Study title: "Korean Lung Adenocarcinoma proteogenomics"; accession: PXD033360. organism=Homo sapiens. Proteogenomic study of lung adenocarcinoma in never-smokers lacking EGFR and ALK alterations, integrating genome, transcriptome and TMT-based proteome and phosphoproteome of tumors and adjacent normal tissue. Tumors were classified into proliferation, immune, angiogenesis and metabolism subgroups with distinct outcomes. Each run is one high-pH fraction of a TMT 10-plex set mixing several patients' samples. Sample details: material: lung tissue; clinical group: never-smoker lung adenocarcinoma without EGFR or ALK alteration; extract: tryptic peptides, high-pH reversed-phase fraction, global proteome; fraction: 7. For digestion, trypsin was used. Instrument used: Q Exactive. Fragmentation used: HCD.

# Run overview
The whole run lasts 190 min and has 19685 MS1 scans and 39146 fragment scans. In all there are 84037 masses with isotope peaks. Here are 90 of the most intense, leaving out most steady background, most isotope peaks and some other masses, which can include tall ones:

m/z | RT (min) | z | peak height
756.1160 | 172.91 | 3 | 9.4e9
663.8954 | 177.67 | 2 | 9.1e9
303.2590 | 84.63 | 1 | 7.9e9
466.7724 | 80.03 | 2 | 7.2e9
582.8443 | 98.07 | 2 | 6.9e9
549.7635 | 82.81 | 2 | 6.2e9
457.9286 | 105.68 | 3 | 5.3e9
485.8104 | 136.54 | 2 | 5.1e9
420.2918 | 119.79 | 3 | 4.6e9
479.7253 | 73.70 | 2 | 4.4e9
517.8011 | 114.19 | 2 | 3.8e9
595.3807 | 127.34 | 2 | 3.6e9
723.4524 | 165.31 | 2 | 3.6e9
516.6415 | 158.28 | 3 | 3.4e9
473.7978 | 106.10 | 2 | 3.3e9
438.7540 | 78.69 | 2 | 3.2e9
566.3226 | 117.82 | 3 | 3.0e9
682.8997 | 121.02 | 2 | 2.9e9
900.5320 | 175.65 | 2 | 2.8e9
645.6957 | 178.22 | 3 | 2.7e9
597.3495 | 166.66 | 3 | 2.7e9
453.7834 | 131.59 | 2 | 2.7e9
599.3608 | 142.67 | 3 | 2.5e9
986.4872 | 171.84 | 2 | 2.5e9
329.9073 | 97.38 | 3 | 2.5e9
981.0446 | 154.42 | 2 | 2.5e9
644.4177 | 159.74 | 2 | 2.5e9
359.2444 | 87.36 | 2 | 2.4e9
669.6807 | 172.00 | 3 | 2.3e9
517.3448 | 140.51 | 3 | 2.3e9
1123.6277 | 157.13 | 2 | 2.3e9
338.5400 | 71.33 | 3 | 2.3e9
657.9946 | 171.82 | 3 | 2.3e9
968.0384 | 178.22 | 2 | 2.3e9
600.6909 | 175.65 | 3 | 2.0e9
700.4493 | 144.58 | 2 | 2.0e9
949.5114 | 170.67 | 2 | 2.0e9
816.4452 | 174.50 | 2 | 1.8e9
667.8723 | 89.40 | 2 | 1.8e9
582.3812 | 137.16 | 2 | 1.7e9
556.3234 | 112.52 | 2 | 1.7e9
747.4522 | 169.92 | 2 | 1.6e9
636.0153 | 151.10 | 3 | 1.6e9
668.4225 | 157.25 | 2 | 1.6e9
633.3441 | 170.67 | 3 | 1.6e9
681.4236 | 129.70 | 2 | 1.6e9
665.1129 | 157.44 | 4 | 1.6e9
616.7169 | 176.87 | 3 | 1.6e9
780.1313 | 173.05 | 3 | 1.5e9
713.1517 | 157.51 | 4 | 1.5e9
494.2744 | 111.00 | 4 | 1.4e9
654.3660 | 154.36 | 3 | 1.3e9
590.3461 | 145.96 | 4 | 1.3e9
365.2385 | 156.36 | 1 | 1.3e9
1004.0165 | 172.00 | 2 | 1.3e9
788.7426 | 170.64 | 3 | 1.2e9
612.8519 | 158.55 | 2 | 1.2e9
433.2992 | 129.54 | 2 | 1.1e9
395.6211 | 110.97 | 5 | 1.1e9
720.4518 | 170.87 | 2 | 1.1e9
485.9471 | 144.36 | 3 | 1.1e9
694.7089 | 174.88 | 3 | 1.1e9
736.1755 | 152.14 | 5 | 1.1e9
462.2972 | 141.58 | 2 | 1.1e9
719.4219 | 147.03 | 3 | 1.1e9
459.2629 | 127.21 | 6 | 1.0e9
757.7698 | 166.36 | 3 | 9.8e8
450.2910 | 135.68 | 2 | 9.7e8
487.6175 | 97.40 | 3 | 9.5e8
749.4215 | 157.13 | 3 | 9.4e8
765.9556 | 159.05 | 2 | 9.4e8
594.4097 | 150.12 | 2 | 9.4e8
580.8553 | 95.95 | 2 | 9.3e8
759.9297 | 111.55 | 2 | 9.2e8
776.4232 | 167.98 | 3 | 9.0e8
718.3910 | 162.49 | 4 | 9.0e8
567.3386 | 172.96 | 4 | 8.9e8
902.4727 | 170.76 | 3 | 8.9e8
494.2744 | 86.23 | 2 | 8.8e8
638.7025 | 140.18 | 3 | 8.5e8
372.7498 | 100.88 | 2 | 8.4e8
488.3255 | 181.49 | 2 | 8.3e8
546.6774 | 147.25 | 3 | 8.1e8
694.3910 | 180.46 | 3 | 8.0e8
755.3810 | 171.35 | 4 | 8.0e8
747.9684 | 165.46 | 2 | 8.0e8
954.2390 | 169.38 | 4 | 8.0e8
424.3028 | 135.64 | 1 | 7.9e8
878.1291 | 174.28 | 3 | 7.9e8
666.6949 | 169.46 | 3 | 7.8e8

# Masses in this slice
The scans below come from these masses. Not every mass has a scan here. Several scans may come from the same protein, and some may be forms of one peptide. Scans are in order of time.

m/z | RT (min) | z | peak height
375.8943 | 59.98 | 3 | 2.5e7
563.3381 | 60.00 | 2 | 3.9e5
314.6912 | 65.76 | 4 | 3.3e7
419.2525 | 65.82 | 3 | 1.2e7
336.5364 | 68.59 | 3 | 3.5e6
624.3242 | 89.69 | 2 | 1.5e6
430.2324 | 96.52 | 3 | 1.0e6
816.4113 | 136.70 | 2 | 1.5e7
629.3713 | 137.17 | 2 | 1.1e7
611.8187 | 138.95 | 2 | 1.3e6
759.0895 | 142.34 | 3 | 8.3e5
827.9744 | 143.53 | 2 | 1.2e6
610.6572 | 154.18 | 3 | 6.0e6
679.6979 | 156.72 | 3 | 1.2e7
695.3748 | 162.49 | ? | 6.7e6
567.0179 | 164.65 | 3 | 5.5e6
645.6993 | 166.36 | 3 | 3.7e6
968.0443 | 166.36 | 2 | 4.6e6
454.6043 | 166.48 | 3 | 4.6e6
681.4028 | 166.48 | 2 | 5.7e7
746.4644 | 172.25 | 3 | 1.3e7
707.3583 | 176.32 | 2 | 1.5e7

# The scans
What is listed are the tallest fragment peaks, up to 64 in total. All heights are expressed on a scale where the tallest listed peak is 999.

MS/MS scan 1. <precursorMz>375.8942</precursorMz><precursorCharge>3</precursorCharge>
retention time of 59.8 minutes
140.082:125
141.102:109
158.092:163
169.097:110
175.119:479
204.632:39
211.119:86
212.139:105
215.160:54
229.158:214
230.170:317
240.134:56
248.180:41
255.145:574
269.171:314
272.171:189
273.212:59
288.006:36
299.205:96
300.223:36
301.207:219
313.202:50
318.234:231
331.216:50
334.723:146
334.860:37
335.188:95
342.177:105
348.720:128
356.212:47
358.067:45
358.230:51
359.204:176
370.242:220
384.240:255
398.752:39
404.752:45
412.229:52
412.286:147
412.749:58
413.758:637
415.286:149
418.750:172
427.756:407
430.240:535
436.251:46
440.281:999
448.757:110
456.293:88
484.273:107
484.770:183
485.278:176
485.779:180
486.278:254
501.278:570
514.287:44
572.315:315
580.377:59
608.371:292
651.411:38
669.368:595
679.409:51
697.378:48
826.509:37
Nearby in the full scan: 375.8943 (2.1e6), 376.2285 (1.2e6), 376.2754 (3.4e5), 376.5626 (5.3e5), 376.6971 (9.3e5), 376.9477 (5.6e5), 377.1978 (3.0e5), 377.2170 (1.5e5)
Interpreted peaks: 175.119 y1 +R | 272.171 y2 +P | 359.204 y3 +S | 430.240 y4 +A | 501.278 y5 +A | 572.315 y6 +A | 669.368 y7 +P | 335.188 y7(2+) | 301.207 b1 +[TMT6plex]-A | 229.158 b2(2+) +R | 313.202 b4(2+) +PA | 348.720 b5(2+) +A | 384.240 b6(2+) +A | 427.756 b7(2+) +S | 158.092 y1-NH3 | 255.145 y2-NH3 | 342.177 y3-NH3 | 412.229 y4-H2O | 440.281 b2-NH3 | 269.171 b3-NH3(2+) | 608.371 b4-NH3 | 679.409 b5-NH3 | 418.750 b7-H2O(2+) | 273.212 a1 | 141.102 internal PA-CO | 169.097 internal PA | 240.134 internal PAA | 230.170 tag ion
Rank 1: [TMT6plex]-ARPAAASPR
How sure: firm, 99%

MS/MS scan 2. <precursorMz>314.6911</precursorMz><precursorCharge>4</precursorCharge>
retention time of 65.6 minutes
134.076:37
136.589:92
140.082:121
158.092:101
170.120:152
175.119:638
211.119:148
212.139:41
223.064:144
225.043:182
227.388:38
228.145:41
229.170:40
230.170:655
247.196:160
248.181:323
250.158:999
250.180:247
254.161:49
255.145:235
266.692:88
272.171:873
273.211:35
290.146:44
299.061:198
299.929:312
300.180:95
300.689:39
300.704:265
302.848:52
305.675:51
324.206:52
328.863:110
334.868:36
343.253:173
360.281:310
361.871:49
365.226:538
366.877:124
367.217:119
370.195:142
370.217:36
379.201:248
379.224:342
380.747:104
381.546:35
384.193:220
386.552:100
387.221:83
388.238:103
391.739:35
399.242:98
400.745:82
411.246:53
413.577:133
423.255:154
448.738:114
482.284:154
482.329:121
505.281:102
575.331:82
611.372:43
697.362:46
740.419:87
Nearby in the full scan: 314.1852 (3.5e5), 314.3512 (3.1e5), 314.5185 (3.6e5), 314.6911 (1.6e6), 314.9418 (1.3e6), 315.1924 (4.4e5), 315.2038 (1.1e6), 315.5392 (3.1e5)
Interpreted peaks: 175.119 y1 +R | 272.171 y2 +P | 136.589 y2(2+) | 250.158 y4(2+) +AR | 379.201 y6(2+) +EE | 343.253 b1 +[TMT6plex]-L | 250.180 b2(2+) +R | 379.224 b4(2+) +EE | 328.863 b6(3+) +AR | 158.092 y1-NH3 | 254.161 y2-H2O | 255.145 y2-NH3 | 411.246 y3-NH3 | 482.284 y4-NH3 | 305.675 y5-H2O(2+) | 370.195 y6-H2O(2+) | 448.738 y7-NH3(2+) | 482.329 b2-NH3 | 611.372 b3-NH3 | 740.419 b4-NH3 | 370.217 b4-H2O(2+) | 228.145 internal AR | 230.170 tag ion
Rank 1: [TMT6plex]-LREEARPR
How sure: good, 95%

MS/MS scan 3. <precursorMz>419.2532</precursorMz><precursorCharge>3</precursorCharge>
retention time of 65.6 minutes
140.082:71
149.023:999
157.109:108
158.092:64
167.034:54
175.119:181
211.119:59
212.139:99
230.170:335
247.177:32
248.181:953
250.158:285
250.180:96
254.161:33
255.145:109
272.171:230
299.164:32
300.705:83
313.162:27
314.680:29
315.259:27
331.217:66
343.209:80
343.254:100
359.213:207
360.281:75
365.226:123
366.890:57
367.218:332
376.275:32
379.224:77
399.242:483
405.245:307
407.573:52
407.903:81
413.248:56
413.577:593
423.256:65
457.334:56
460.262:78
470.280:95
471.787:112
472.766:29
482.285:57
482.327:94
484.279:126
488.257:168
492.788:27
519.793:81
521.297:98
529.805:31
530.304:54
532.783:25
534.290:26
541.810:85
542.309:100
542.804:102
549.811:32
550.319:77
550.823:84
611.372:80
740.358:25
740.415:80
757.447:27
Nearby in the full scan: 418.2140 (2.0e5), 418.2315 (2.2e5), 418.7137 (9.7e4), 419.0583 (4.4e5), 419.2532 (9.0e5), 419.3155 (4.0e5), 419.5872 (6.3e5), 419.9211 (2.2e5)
Same neutral mass as scan 2, at another charge and at about the same time. The peaks in common include that scan's b1, b2(2+), b4(2+), y1, y2 and y4(2+).
Interpreted peaks: 175.119 y1 +R | 272.171 y2 +P | 250.158 y4(2+) +AR | 314.680 y5(2+) +E | 343.254 b1 +[TMT6plex]-L | 250.180 b2(2+) +R | 757.447 b4 +EE | 379.224 b4(2+) | 492.788 b6(2+) +AR | 157.109 y1-H2O | 158.092 y1-NH3 | 254.161 y2-H2O | 255.145 y2-NH3 | 482.285 y4-NH3 | 482.327 b2-NH3 | 611.372 b3-NH3 | 740.415 b4-NH3 | 484.279 b6-NH3(2+) | 315.259 a1 | 413.248 p-H2O(3+) | 413.577 p-NH3(3+) | 230.170 tag ion
Rank 1: [TMT6plex]-LREEARPR
How sure: firm, 99%

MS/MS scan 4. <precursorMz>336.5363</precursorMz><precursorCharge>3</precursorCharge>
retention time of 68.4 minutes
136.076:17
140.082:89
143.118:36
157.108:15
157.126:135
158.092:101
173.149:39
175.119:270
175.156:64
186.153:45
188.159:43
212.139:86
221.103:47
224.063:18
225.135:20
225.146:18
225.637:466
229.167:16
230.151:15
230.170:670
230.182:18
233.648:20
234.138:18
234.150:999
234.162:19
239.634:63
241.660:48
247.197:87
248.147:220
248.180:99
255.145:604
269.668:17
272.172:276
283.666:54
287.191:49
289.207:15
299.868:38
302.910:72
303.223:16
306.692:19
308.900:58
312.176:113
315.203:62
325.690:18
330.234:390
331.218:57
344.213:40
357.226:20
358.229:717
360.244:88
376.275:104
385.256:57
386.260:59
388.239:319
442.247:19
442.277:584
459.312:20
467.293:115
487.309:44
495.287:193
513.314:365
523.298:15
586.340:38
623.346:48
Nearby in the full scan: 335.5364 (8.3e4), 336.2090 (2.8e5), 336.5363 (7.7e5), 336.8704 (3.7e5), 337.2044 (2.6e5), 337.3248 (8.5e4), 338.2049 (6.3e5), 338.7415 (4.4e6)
Interpreted peaks: 175.119 y1 +R | 272.172 y2 +P | 385.256 y3 +L | 442.277 y4 +G | 513.314 y5 +A | 325.690 y6(2+) +H | 358.229 b1 +[TMT6plex]-Q | 495.287 b2 +H | 248.147 b2(2+) | 283.666 b3(2+) +A | 623.346 b4 +G | 312.176 b4(2+) | 157.108 y1-H2O | 158.092 y1-NH3 | 255.145 y2-NH3 | 239.634 b2-NH3(2+) | 330.234 a1 | 467.293 a2 | 230.170 tag ion
Rank 1: [TMT6plex]-QHAGLPR
How sure: firm, 99%

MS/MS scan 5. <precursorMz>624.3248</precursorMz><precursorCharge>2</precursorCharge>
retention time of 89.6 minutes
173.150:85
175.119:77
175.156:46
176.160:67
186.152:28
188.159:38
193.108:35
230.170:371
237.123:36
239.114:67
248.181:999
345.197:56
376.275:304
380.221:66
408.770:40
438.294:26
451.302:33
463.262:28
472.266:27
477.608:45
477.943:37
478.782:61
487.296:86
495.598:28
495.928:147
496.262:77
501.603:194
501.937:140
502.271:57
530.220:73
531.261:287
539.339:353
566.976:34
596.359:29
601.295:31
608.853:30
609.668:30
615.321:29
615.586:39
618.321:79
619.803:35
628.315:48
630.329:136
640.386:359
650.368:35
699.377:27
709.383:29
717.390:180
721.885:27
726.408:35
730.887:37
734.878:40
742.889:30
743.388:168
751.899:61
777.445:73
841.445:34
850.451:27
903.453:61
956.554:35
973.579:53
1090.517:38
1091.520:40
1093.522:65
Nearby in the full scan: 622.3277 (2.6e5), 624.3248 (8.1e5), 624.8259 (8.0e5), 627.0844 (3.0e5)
Interpreted peaks: 175.119 y1 +R | 618.321 y6 | 717.390 y7 +V | 903.453 y9 +AD | 345.197 b1 +[TMT6plex]-D | 531.261 b3 +AD | 630.329 b4 +V | 601.295 y6-NH3 | 699.377 y7-H2O | 615.321 p-H2O(2+) | 230.170 tag ion
Rank 1: [TMT6plex]-DADVPGTSTR
How sure: tentative, 50%

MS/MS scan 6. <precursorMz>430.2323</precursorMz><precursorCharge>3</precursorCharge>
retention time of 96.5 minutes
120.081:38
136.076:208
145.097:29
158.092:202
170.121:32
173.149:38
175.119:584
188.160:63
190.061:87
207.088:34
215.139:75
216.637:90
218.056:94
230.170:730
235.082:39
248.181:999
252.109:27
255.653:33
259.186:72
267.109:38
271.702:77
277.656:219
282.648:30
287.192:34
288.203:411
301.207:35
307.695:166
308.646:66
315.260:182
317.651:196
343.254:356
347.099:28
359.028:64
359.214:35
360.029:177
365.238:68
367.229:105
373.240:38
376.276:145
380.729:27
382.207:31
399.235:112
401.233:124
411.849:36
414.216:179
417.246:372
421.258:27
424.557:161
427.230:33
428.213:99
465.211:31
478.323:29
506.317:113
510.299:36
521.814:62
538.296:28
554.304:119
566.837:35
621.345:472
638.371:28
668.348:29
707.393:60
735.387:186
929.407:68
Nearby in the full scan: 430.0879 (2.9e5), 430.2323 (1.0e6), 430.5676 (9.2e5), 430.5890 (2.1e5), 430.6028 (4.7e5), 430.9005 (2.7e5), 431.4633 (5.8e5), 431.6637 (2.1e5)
Interpreted peaks: 175.119 y1 +R | 288.203 y2 +I | 417.246 y3 +E | 554.304 y4 +H | 277.656 y4(2+) | 668.348 y5 +N | 343.254 b1 +[TMT6plex]-L | 506.317 b2 +Y | 621.345 b3 +N[Deamidated] | 735.387 b4 +N | 158.092 y1-NH3 | 399.235 y3-H2O | 929.407 y7-NH3 | 465.211 y7-NH3(2+) | 428.213 b5-NH3(2+) | 315.260 a1 | 478.323 a2 | 707.393 a4 | 424.557 p-NH3(3+) | 252.109 internal NH | 267.109 internal HE | 136.076 imm(Y) | 230.170 tag ion
Rank 1: [TMT6plex]-LYN[Deamidated]NHEIR
How sure: firm, 99%

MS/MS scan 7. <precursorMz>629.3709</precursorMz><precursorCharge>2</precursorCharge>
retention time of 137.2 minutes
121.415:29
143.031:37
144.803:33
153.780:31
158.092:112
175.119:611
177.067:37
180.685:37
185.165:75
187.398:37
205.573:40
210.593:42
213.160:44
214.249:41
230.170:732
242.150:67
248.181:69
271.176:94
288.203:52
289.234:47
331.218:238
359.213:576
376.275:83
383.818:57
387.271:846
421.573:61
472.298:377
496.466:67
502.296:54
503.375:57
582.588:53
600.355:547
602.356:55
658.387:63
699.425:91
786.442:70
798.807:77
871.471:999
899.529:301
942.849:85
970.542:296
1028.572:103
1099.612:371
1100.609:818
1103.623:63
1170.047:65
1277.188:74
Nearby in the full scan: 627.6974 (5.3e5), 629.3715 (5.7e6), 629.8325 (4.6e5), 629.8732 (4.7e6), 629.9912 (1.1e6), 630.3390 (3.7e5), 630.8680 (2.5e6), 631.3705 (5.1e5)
Interpreted peaks: 175.119 y1 +R | 288.203 y2 +I | 387.271 y3 +V | 502.296 y4 +D | 658.387 y6 +VG | 786.442 y7 +Q | 899.529 y8 +I | 359.213 b1 +[TMT6plex]-E | 472.298 b2 +I | 600.355 b3 +Q | 699.425 b4 +V | 871.471 b6 +GD | 970.542 b7 +V | 158.092 y1-NH3 | 271.176 y2-NH3 | 331.218 a1 | 185.165 internal VI-CO | 213.160 internal VI | 242.150 internal IQ | 230.170 tag ion
Rank 1: [TMT6plex]-EIQVGDVIR
How sure: firm, 99%

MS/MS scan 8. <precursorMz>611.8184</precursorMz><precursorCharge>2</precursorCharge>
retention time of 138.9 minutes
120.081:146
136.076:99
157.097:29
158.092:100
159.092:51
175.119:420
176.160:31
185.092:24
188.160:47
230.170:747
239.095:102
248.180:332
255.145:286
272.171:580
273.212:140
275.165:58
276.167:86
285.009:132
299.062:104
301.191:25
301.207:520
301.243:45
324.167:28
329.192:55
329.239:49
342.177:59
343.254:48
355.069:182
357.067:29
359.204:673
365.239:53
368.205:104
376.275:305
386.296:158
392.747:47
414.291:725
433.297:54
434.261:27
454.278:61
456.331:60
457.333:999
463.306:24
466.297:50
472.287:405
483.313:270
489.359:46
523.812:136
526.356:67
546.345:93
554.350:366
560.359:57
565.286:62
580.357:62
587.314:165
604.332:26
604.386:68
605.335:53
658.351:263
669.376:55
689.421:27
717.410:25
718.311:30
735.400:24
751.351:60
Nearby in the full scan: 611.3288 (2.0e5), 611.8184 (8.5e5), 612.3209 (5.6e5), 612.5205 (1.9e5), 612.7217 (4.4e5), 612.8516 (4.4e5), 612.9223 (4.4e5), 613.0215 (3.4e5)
Interpreted peaks: 175.119 y1 +R | 272.171 y2 +P | 359.204 y3 +S | 472.287 y4 +L | 587.314 y5 +D | 658.351 y6 +A | 301.207 b1 +[TMT6plex]-A | 414.291 b2 +L | 565.286 b3 +C[Trioxidation] | 751.351 b5 +AD | 158.092 y1-NH3 | 255.145 y2-NH3 | 342.177 y3-NH3 | 454.278 y4-H2O | 273.212 a1 | 386.296 a2 | 157.097 internal SP-CO | 185.092 internal SP | 230.170 tag ion
Rank 1: [TMT6plex]-ALC[Trioxidation]ADLSPR
How sure: good, 90%

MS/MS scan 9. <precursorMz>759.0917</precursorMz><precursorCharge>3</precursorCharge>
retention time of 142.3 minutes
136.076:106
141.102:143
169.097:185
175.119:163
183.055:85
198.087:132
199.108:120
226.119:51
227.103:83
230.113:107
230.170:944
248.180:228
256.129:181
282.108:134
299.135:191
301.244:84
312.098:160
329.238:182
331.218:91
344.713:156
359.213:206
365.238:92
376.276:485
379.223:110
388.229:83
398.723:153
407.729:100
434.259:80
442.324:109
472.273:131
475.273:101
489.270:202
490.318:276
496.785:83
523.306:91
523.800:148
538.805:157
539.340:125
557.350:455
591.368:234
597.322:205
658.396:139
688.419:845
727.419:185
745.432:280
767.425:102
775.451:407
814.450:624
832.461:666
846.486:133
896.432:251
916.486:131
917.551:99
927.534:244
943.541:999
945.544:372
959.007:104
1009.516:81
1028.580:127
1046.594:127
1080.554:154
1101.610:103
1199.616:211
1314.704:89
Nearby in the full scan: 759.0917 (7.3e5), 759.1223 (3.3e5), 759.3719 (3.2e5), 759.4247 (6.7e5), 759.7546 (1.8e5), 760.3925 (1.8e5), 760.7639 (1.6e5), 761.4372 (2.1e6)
Interpreted peaks: 376.276 y1 +K[TMT6plex] | 490.318 y2 +N | 591.368 y3 +T | 688.419 y4 +P | 344.713 y4(2+) | 775.451 y5 +S | 388.229 y5(2+) | 846.486 y6 +A | 943.541 y7 +P | 472.273 y7(2+) | 1101.610 y9 +SA | 329.238 b1 +[TMT6plex]-V | 442.324 b2 +L | 557.350 b3 +D | 658.396 b4 +T | 745.432 b5 +S | 832.461 b6 +S | 945.544 b7 +L | 1046.594 b8 +T | 379.223 y5-H2O(2+) | 539.340 b3-H2O | 727.419 b5-H2O | 814.450 b6-H2O | 927.534 b7-H2O | 1028.580 b8-H2O | 1314.704 b11-H2O | 301.244 a1 | 917.551 a7 | 141.102 internal AP-CO | 169.097 internal AP | 199.108 internal PT | 230.113 internal TQ | 256.129 internal SAP | 230.170 tag ion
Rank 1: [TMT6plex]-VLDTSSLTQSAPASPTNK[TMT6plex]
How sure: firm, 99%

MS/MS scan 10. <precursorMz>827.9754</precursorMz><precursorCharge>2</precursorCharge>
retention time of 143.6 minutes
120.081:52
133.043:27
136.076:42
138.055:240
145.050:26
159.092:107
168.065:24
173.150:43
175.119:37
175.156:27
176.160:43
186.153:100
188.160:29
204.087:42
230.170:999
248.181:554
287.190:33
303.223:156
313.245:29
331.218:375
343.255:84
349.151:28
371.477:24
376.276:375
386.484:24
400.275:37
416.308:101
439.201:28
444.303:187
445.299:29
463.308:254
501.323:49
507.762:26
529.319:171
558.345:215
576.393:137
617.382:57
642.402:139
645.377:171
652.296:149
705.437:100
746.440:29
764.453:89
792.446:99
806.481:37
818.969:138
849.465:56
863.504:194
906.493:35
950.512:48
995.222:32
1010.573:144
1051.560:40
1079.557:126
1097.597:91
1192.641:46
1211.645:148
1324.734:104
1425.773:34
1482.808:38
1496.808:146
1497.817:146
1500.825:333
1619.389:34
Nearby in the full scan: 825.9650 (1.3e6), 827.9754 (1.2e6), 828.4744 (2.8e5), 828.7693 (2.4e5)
Interpreted peaks: 376.276 y1 +K[TMT6plex] | 463.308 y2 +S | 576.393 y3 +L | 705.437 y4 +E | 806.481 y5 +T | 863.504 y6 +G | 1010.573 y7 +F | 1097.597 y8 +S | 1211.645 y9 +N | 1324.734 y10 +I | 331.218 b1 +[TMT6plex]-T | 444.303 b2 +I | 558.345 b3 +N | 645.377 b4 +S | 792.446 b5 +F | 849.465 b6 +G | 950.512 b7 +T | 1079.557 b8 +E | 1192.641 b9 +L | 445.299 y2-H2O | 303.223 a1 | 416.308 a2 | 617.382 a4 | 764.453 a5 | 1051.560 a8 | 818.969 p-H2O(2+) | 349.151 internal NSF | 120.081 imm(F) | 230.170 tag ion
Rank 1: [TMT6plex]-TINSFGTELSK[TMT6plex]
How sure: tentative, 50%
Competing matches: [TMT6plex]-TLNSFGTELSK[TMT6plex] (tentative, 50%)

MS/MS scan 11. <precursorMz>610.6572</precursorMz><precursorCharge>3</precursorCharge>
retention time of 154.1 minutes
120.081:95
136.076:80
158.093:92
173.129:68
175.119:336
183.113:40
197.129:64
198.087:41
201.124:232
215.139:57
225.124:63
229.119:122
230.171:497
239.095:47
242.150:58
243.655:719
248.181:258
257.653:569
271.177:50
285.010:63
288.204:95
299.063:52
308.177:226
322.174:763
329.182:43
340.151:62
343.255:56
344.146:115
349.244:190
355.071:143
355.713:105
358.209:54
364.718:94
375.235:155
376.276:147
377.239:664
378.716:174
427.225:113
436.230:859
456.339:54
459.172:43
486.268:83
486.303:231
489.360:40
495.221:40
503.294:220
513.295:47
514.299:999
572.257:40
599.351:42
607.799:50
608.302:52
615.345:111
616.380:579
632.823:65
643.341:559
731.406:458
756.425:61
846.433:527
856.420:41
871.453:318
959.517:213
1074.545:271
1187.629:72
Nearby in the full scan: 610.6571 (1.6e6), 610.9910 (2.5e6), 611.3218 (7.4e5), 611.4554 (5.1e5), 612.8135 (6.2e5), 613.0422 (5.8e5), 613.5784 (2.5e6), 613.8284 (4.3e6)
Interpreted peaks: 175.119 y1 +R | 288.204 y2 +I | 375.235 y3 +S | 503.294 y4 +Q | 616.380 y5 +L | 731.406 y6 +D | 846.433 y7 +D | 959.517 y8 +I | 1074.545 y9 +D | 1187.629 y10 +L | 377.239 b1 +[TMT6plex]-F | 514.299 b2 +H | 257.653 b2(2+) | 643.341 b3 +Q[Deamidated] | 322.174 b3(2+) | 756.425 b4 +L | 378.716 b4(2+) | 871.453 b5 +D | 436.230 b5(2+) | 607.799 b8(2+) +IDD | 158.093 y1-NH3 | 271.177 y2-NH3 | 358.209 y3-NH3 | 486.268 y4-NH3 | 599.351 y5-NH3 | 427.225 b5-H2O(2+) | 349.244 a1 | 486.303 a2 | 615.345 a3 | 173.129 internal SI-CO | 183.113 internal SI-H2O | 201.124 internal SI | 229.119 internal LD | 242.150 internal LQ | 329.182 internal LQS | 344.146 internal DID | 459.172 internal DIDD | 495.221 internal HQ[Deamidated]LD | 120.081 imm(F) | 230.171 tag ion | 608.302 b8(2+) M+1
Rank 1: [TMT6plex]-FHQ[Deamidated]LDIDDLQSIR
How sure: firm, 99%

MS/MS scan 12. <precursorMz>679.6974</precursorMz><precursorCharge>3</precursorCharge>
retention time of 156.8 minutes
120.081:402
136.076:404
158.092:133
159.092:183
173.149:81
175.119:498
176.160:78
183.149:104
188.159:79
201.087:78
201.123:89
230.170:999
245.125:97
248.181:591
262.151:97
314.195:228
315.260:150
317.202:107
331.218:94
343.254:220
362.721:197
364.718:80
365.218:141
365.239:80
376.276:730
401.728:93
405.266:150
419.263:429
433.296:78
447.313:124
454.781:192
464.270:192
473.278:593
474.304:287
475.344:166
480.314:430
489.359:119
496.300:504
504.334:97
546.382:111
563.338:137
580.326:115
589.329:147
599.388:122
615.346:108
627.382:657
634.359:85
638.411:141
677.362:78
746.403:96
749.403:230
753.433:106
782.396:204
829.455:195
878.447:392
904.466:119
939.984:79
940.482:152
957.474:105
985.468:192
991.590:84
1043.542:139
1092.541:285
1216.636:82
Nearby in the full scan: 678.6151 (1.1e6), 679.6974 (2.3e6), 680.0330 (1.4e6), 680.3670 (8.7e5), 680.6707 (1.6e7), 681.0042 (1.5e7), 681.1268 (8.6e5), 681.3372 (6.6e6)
Interpreted peaks: 175.119 y1 +R | 262.151 y2 +S | 474.304 y4 +IV | 589.329 y5 +D | 473.278 y8(2+) +VTR | 580.326 y10(2+) +VD | 317.202 b1 +[TMT6plex]-S | 464.270 b2 +F | 563.338 b3 +V | 749.403 b5 +DA | 878.447 b6 +E | 1092.541 b8 +VD | 782.396 b12(2+) | 158.092 y1-NH3 | 245.125 y2-NH3 | 829.455 y7-NH3 | 1043.542 y9-NH3 | 120.081 imm(F) | 230.170 tag ion
Rank 1: [TMT6plex]-SFVDAEVDVTRDIVSR
How sure: firm, 99%

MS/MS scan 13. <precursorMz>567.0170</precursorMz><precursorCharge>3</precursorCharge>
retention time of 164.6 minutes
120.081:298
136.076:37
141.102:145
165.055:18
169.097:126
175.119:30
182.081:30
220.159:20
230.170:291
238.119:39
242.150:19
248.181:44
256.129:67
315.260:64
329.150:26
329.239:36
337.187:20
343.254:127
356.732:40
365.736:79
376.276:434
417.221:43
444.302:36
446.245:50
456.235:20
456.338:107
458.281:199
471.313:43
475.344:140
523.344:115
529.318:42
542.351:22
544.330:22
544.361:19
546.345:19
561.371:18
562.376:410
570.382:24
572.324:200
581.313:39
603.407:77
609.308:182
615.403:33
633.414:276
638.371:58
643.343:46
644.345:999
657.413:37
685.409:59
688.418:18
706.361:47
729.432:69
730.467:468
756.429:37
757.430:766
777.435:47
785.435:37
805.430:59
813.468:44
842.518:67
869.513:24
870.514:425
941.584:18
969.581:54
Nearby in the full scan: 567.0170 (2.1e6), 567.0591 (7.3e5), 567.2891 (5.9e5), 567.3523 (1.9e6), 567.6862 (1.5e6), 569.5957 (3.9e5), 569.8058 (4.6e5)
Interpreted peaks: 376.276 y1 +K[TMT6plex] | 475.344 y2 +V | 562.376 y3 +S | 633.414 y4 +A | 730.467 y5 +P | 365.736 y5(2+) | 343.254 b1 +[TMT6plex]-L | 458.281 b2 +D | 529.318 b3 +A | 644.345 b4 +D | 757.430 b5 +L | 870.514 b6 +L | 969.581 b7 +V | 544.361 y3-H2O | 615.403 y4-H2O | 356.732 y5-H2O(2+) | 315.260 a1 | 729.432 a5 | 842.518 a6 | 941.584 a7 | 141.102 internal PA-CO | 169.097 internal PA | 238.119 internal PAS-H2O | 256.129 internal PAS | 230.170 tag ion
Rank 1: [TMT6plex]-LDADLLVPASVK[TMT6plex]
How sure: firm, 99%

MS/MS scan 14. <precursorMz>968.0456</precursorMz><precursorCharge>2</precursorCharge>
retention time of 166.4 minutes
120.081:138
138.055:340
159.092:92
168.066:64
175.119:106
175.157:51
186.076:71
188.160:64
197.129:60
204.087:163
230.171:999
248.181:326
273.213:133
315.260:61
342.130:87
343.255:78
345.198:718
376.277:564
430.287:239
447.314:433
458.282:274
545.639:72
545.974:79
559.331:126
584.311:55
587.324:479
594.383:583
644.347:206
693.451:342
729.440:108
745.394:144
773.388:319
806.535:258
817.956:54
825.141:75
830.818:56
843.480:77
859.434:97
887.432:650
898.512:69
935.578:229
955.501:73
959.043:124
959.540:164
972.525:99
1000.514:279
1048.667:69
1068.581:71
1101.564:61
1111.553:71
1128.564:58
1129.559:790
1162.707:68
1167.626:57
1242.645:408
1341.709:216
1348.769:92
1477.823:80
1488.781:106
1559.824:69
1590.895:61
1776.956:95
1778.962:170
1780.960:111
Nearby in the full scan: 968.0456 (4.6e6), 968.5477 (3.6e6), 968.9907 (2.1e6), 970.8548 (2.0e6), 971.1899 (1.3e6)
Interpreted peaks: 376.277 y1 +K[TMT6plex] | 447.314 y2 +A | 594.383 y3 +F | 693.451 y4 +V | 806.535 y5 +I | 935.578 y6 +E | 1048.667 y7 +I | 1162.707 y8 +N | 1348.769 y10 +GE | 1477.823 y11 +E | 1590.895 y12 +L | 345.198 b1 +[TMT6plex]-D | 458.282 b2 +L | 587.324 b3 +E | 644.347 b4 +G | 773.388 b5 +E | 887.432 b6 +N | 1000.514 b7 +I | 1129.559 b8 +E | 1242.645 b9 +I | 1341.709 b10 +V | 1488.781 b11 +F | 1559.824 b12 +A | 1111.553 b8-H2O | 430.287 a2 | 559.331 a3 | 745.394 a5 | 859.434 a6 | 972.525 a7 | 1101.564 a8 | 959.043 p-H2O(2+) | 959.540 p-NH3(2+) | 120.081 imm(F) | 230.171 tag ion
Rank 1: [TMT6plex]-DLEGENIEIVFAK[TMT6plex]
How sure: firm, 99%

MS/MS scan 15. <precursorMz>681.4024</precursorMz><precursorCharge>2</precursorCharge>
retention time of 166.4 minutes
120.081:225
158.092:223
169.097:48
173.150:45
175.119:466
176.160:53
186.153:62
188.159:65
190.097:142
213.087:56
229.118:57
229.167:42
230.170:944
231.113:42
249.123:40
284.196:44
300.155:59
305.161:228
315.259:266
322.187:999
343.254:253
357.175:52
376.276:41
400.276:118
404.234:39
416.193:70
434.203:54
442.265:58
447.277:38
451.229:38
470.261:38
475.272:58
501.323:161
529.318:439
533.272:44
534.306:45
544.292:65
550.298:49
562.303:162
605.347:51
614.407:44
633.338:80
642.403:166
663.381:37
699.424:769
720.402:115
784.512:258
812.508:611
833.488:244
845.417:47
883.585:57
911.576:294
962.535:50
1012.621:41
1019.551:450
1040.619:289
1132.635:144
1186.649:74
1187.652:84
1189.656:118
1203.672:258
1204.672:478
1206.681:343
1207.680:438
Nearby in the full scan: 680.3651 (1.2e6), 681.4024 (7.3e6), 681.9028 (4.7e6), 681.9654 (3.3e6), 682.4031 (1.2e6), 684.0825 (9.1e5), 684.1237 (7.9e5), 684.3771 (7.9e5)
Interpreted peaks: 175.119 y1 +R | 322.187 y2 +F | 451.229 y3 +E | 550.298 y4 +V | 663.381 y5 +L | 720.402 y6 +G | 833.488 y7 +L | 962.535 y8 +E | 1019.551 y9 +G | 343.254 b1 +[TMT6plex]-L | 400.276 b2 +G | 529.318 b3 +E | 642.403 b4 +L | 699.424 b5 +G | 812.508 b6 +L | 911.576 b7 +V | 1040.619 b8 +E | 158.092 y1-NH3 | 305.161 y2-NH3 | 434.203 y3-NH3 | 533.272 y4-NH3 | 315.259 a1 | 501.323 a3 | 614.407 a4 | 784.512 a6 | 883.585 a7 | 1012.621 a8 | 229.118 internal VE | 284.196 internal LGL | 300.155 internal GEL | 357.175 internal GELG | 120.081 imm(F) | 230.170 tag ion
Rank 1: [TMT6plex]-LGELGLVEFR
How sure: firm, 99%

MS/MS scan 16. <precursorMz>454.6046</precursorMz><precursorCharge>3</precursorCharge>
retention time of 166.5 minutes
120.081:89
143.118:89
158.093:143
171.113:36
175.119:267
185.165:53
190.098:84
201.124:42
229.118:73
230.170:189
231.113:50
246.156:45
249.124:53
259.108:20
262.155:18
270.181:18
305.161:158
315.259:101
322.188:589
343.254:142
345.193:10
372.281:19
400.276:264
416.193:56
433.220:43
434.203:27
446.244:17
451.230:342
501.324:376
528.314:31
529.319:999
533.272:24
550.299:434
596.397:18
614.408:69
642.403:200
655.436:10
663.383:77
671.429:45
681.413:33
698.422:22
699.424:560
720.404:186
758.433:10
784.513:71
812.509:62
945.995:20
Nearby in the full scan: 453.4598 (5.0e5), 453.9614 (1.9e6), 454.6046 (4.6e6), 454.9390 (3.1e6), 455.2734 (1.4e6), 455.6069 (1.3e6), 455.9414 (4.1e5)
The same neutral mass as scan 15, at another charge and at about the same time. Recurring here: that scan's b5, b6, y1, y2, y3, y4, y5 and y6.
Interpreted peaks: 175.119 y1 +R | 322.188 y2 +F | 451.230 y3 +E | 550.299 y4 +V | 663.383 y5 +L | 720.404 y6 +G | 343.254 b1 +[TMT6plex]-L | 400.276 b2 +G | 529.319 b3 +E | 642.403 b4 +L | 699.424 b5 +G | 812.509 b6 +L | 158.093 y1-NH3 | 305.161 y2-NH3 | 433.220 y3-H2O | 434.203 y3-NH3 | 533.272 y4-NH3 | 681.413 b5-H2O | 315.259 a1 | 372.281 a2 | 501.324 a3 | 614.408 a4 | 671.429 a5 | 784.513 a6 | 143.118 internal LG-CO | 171.113 internal LG | 201.124 internal VE-CO | 229.118 internal VE | 270.181 internal GLV | 120.081 imm(F) | 230.170 tag ion
Rank 1: [TMT6plex]-LGELGLVEFR
How sure: firm, 99%

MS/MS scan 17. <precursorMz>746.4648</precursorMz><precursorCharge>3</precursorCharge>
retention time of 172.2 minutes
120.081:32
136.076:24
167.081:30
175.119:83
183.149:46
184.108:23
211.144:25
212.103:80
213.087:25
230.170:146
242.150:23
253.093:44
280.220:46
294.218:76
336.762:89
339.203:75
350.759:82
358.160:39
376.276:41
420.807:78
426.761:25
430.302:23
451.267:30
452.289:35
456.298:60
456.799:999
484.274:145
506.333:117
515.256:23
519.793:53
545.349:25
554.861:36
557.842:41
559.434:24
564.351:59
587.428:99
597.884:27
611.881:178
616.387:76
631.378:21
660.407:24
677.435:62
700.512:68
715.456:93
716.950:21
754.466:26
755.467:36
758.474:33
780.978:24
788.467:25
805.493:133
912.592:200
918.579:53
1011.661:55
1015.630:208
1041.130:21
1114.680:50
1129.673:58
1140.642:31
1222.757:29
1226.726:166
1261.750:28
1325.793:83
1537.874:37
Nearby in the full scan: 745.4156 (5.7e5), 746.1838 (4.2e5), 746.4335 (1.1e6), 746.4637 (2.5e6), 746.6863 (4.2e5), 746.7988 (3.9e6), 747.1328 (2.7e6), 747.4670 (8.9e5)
Interpreted peaks: 175.119 y1 +R | 451.267 y3 +YI | 564.351 y4 +L | 677.435 y5 +I | 805.493 y6 +Q | 918.579 y7 +L | 1015.630 y8 +P | 1129.673 y9 +N | 1226.726 y10 +P | 1325.793 y11 +V | 1537.874 y13 +PD | 587.428 b1 +[TMT6plex]-K[TMT6plex] | 294.218 b1(2+) | 700.512 b2 +L | 350.759 b2(2+) | 912.592 b4 +PD | 456.799 b4(2+) | 1011.661 b5 +V | 506.333 b5(2+) | 554.861 b6(2+) +P | 1222.757 b7 +N | 611.881 b7(2+) | 660.407 b8(2+) +P | 716.950 b9(2+) +L | 780.978 b10(2+) +Q | 788.467 y6-NH3 | 559.434 a1 | 183.149 internal LP-CO | 184.108 internal PN-CO | 211.144 internal LP | 212.103 internal PN | 213.087 internal PD | 242.150 internal LQ | 339.203 internal PLQ | 452.289 internal PLQI | 136.076 imm(Y) | 230.170 tag ion
Rank 1: [TMT6plex]-K[TMT6plex]LPDVPNPLQILYIR
How sure: firm, 99%

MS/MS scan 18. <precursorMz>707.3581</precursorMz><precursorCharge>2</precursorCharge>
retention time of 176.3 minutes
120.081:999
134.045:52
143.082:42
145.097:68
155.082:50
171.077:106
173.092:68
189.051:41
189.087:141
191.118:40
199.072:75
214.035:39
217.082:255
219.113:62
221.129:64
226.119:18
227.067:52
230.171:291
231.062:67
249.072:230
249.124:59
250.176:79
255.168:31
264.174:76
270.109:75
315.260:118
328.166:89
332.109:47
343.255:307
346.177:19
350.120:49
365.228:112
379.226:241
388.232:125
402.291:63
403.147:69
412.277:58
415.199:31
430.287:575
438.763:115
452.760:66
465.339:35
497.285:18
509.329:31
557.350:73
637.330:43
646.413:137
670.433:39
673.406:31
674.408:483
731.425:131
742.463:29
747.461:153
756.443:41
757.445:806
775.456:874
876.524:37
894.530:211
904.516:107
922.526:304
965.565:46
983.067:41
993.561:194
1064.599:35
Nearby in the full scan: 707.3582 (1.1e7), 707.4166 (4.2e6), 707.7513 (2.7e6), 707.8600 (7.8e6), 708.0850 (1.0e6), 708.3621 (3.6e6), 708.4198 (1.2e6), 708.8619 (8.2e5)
Interpreted peaks: 134.045 y1 +D | 249.072 y2 +D | 350.120 y3 +T | 343.255 b1 +[TMT6plex]-L | 430.287 b2 +S | 674.408 b4 +PF | 775.456 b5 +T | 922.526 b6 +F | 993.561 b7 +A | 1064.599 b8 +A | 231.062 y2-H2O | 332.109 y3-H2O | 403.147 y4-H2O | 412.277 b2-H2O | 509.329 b3-H2O | 757.445 b5-H2O | 904.516 b6-H2O | 315.260 a1 | 402.291 a2 | 646.413 a4 | 747.461 a5 | 894.530 a6 | 965.565 a7 | 143.082 internal AA | 145.097 internal AT-CO | 155.082 internal AT-H2O | 173.092 internal AT | 189.087 internal TD-CO | 191.118 internal FA-CO | 199.072 internal TD-H2O | 217.082 internal TD | 219.113 internal FA | 221.129 internal FT-CO | 249.124 internal FT | 328.166 internal PFT-H2O | 346.177 internal PFT | 120.081 imm(F) | 230.171 tag ion
Rank 1: [TMT6plex]-LSPFTFAATDD
How sure: firm, 99%

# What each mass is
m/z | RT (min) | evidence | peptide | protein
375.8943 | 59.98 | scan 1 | [TMT6plex]-ARPAAASPR | LEMD2
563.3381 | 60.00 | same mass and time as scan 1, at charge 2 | [TMT6plex]-ARPAAASPR | LEMD2
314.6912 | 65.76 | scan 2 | [TMT6plex]-LREEARPR | LEMD2
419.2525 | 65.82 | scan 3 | [TMT6plex]-LREEARPR | LEMD2
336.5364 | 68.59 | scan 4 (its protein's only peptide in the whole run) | [TMT6plex]-QHAGLPR | SDHAF1 (rests on one peptide)
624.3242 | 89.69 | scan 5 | [TMT6plex]-DADVPGTSTR (only a guess) | PHIP, if the peptide is right
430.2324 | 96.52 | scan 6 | [TMT6plex]-LYN[Deamidated]NHEIR | SYNCRIP
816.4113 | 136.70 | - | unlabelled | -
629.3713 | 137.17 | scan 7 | [TMT6plex]-EIQVGDVIR | ATP8B1
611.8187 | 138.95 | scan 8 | [TMT6plex]-ALC[Trioxidation]ADLSPR | XPNPEP1
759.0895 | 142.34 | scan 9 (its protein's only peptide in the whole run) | [TMT6plex]-VLDTSSLTQSAPASPTNK[TMT6plex] | RPTOR (rests on one peptide)
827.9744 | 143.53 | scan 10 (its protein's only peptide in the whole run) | [TMT6plex]-TINSFGTELSK[TMT6plex] (I or L uncertain) | ATP6V0D1 (or a close relative) (rests on one peptide)
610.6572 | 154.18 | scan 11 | [TMT6plex]-FHQ[Deamidated]LDIDDLQSIR | CBR1 (or a close relative)
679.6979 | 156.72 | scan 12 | [TMT6plex]-SFVDAEVDVTRDIVSR | CDC73
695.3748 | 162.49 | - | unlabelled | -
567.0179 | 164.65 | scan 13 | [TMT6plex]-LDADLLVPASVK[TMT6plex] | PHIP
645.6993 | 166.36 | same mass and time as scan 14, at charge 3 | [TMT6plex]-DLEGENIEIVFAK[TMT6plex] | SYNCRIP
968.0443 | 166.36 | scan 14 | [TMT6plex]-DLEGENIEIVFAK[TMT6plex] | SYNCRIP
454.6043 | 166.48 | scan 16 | [TMT6plex]-LGELGLVEFR | TCIRG1
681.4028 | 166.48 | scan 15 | [TMT6plex]-LGELGLVEFR | TCIRG1
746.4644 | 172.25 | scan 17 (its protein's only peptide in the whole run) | [TMT6plex]-K[TMT6plex]LPDVPNPLQILYIR | FLAD1 (rests on one peptide)
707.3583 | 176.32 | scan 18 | [TMT6plex]-LSPFTFAATDD | TCIRG1

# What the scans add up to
- Scans 1, 2 and 3: 2 peptides of LEM domain-containing protein 2 (LEMD2, Q8NC56). These scans cover residues 50-57 and 76-84 of its 503 residues.
- Scans 6 and 14: 2 peptides of Heterogeneous nuclear ribonucleoprotein Q (SYNCRIP, O60506). These scans cover residues 222-229 and 395-407 of its 623 residues.
- Scans 15, 16 and 18: 2 peptides of V-type proton ATPase 116 kDa subunit a 3 (TCIRG1, Q13488). These scans cover residues 29-38 and 820-830 of its 830 residues.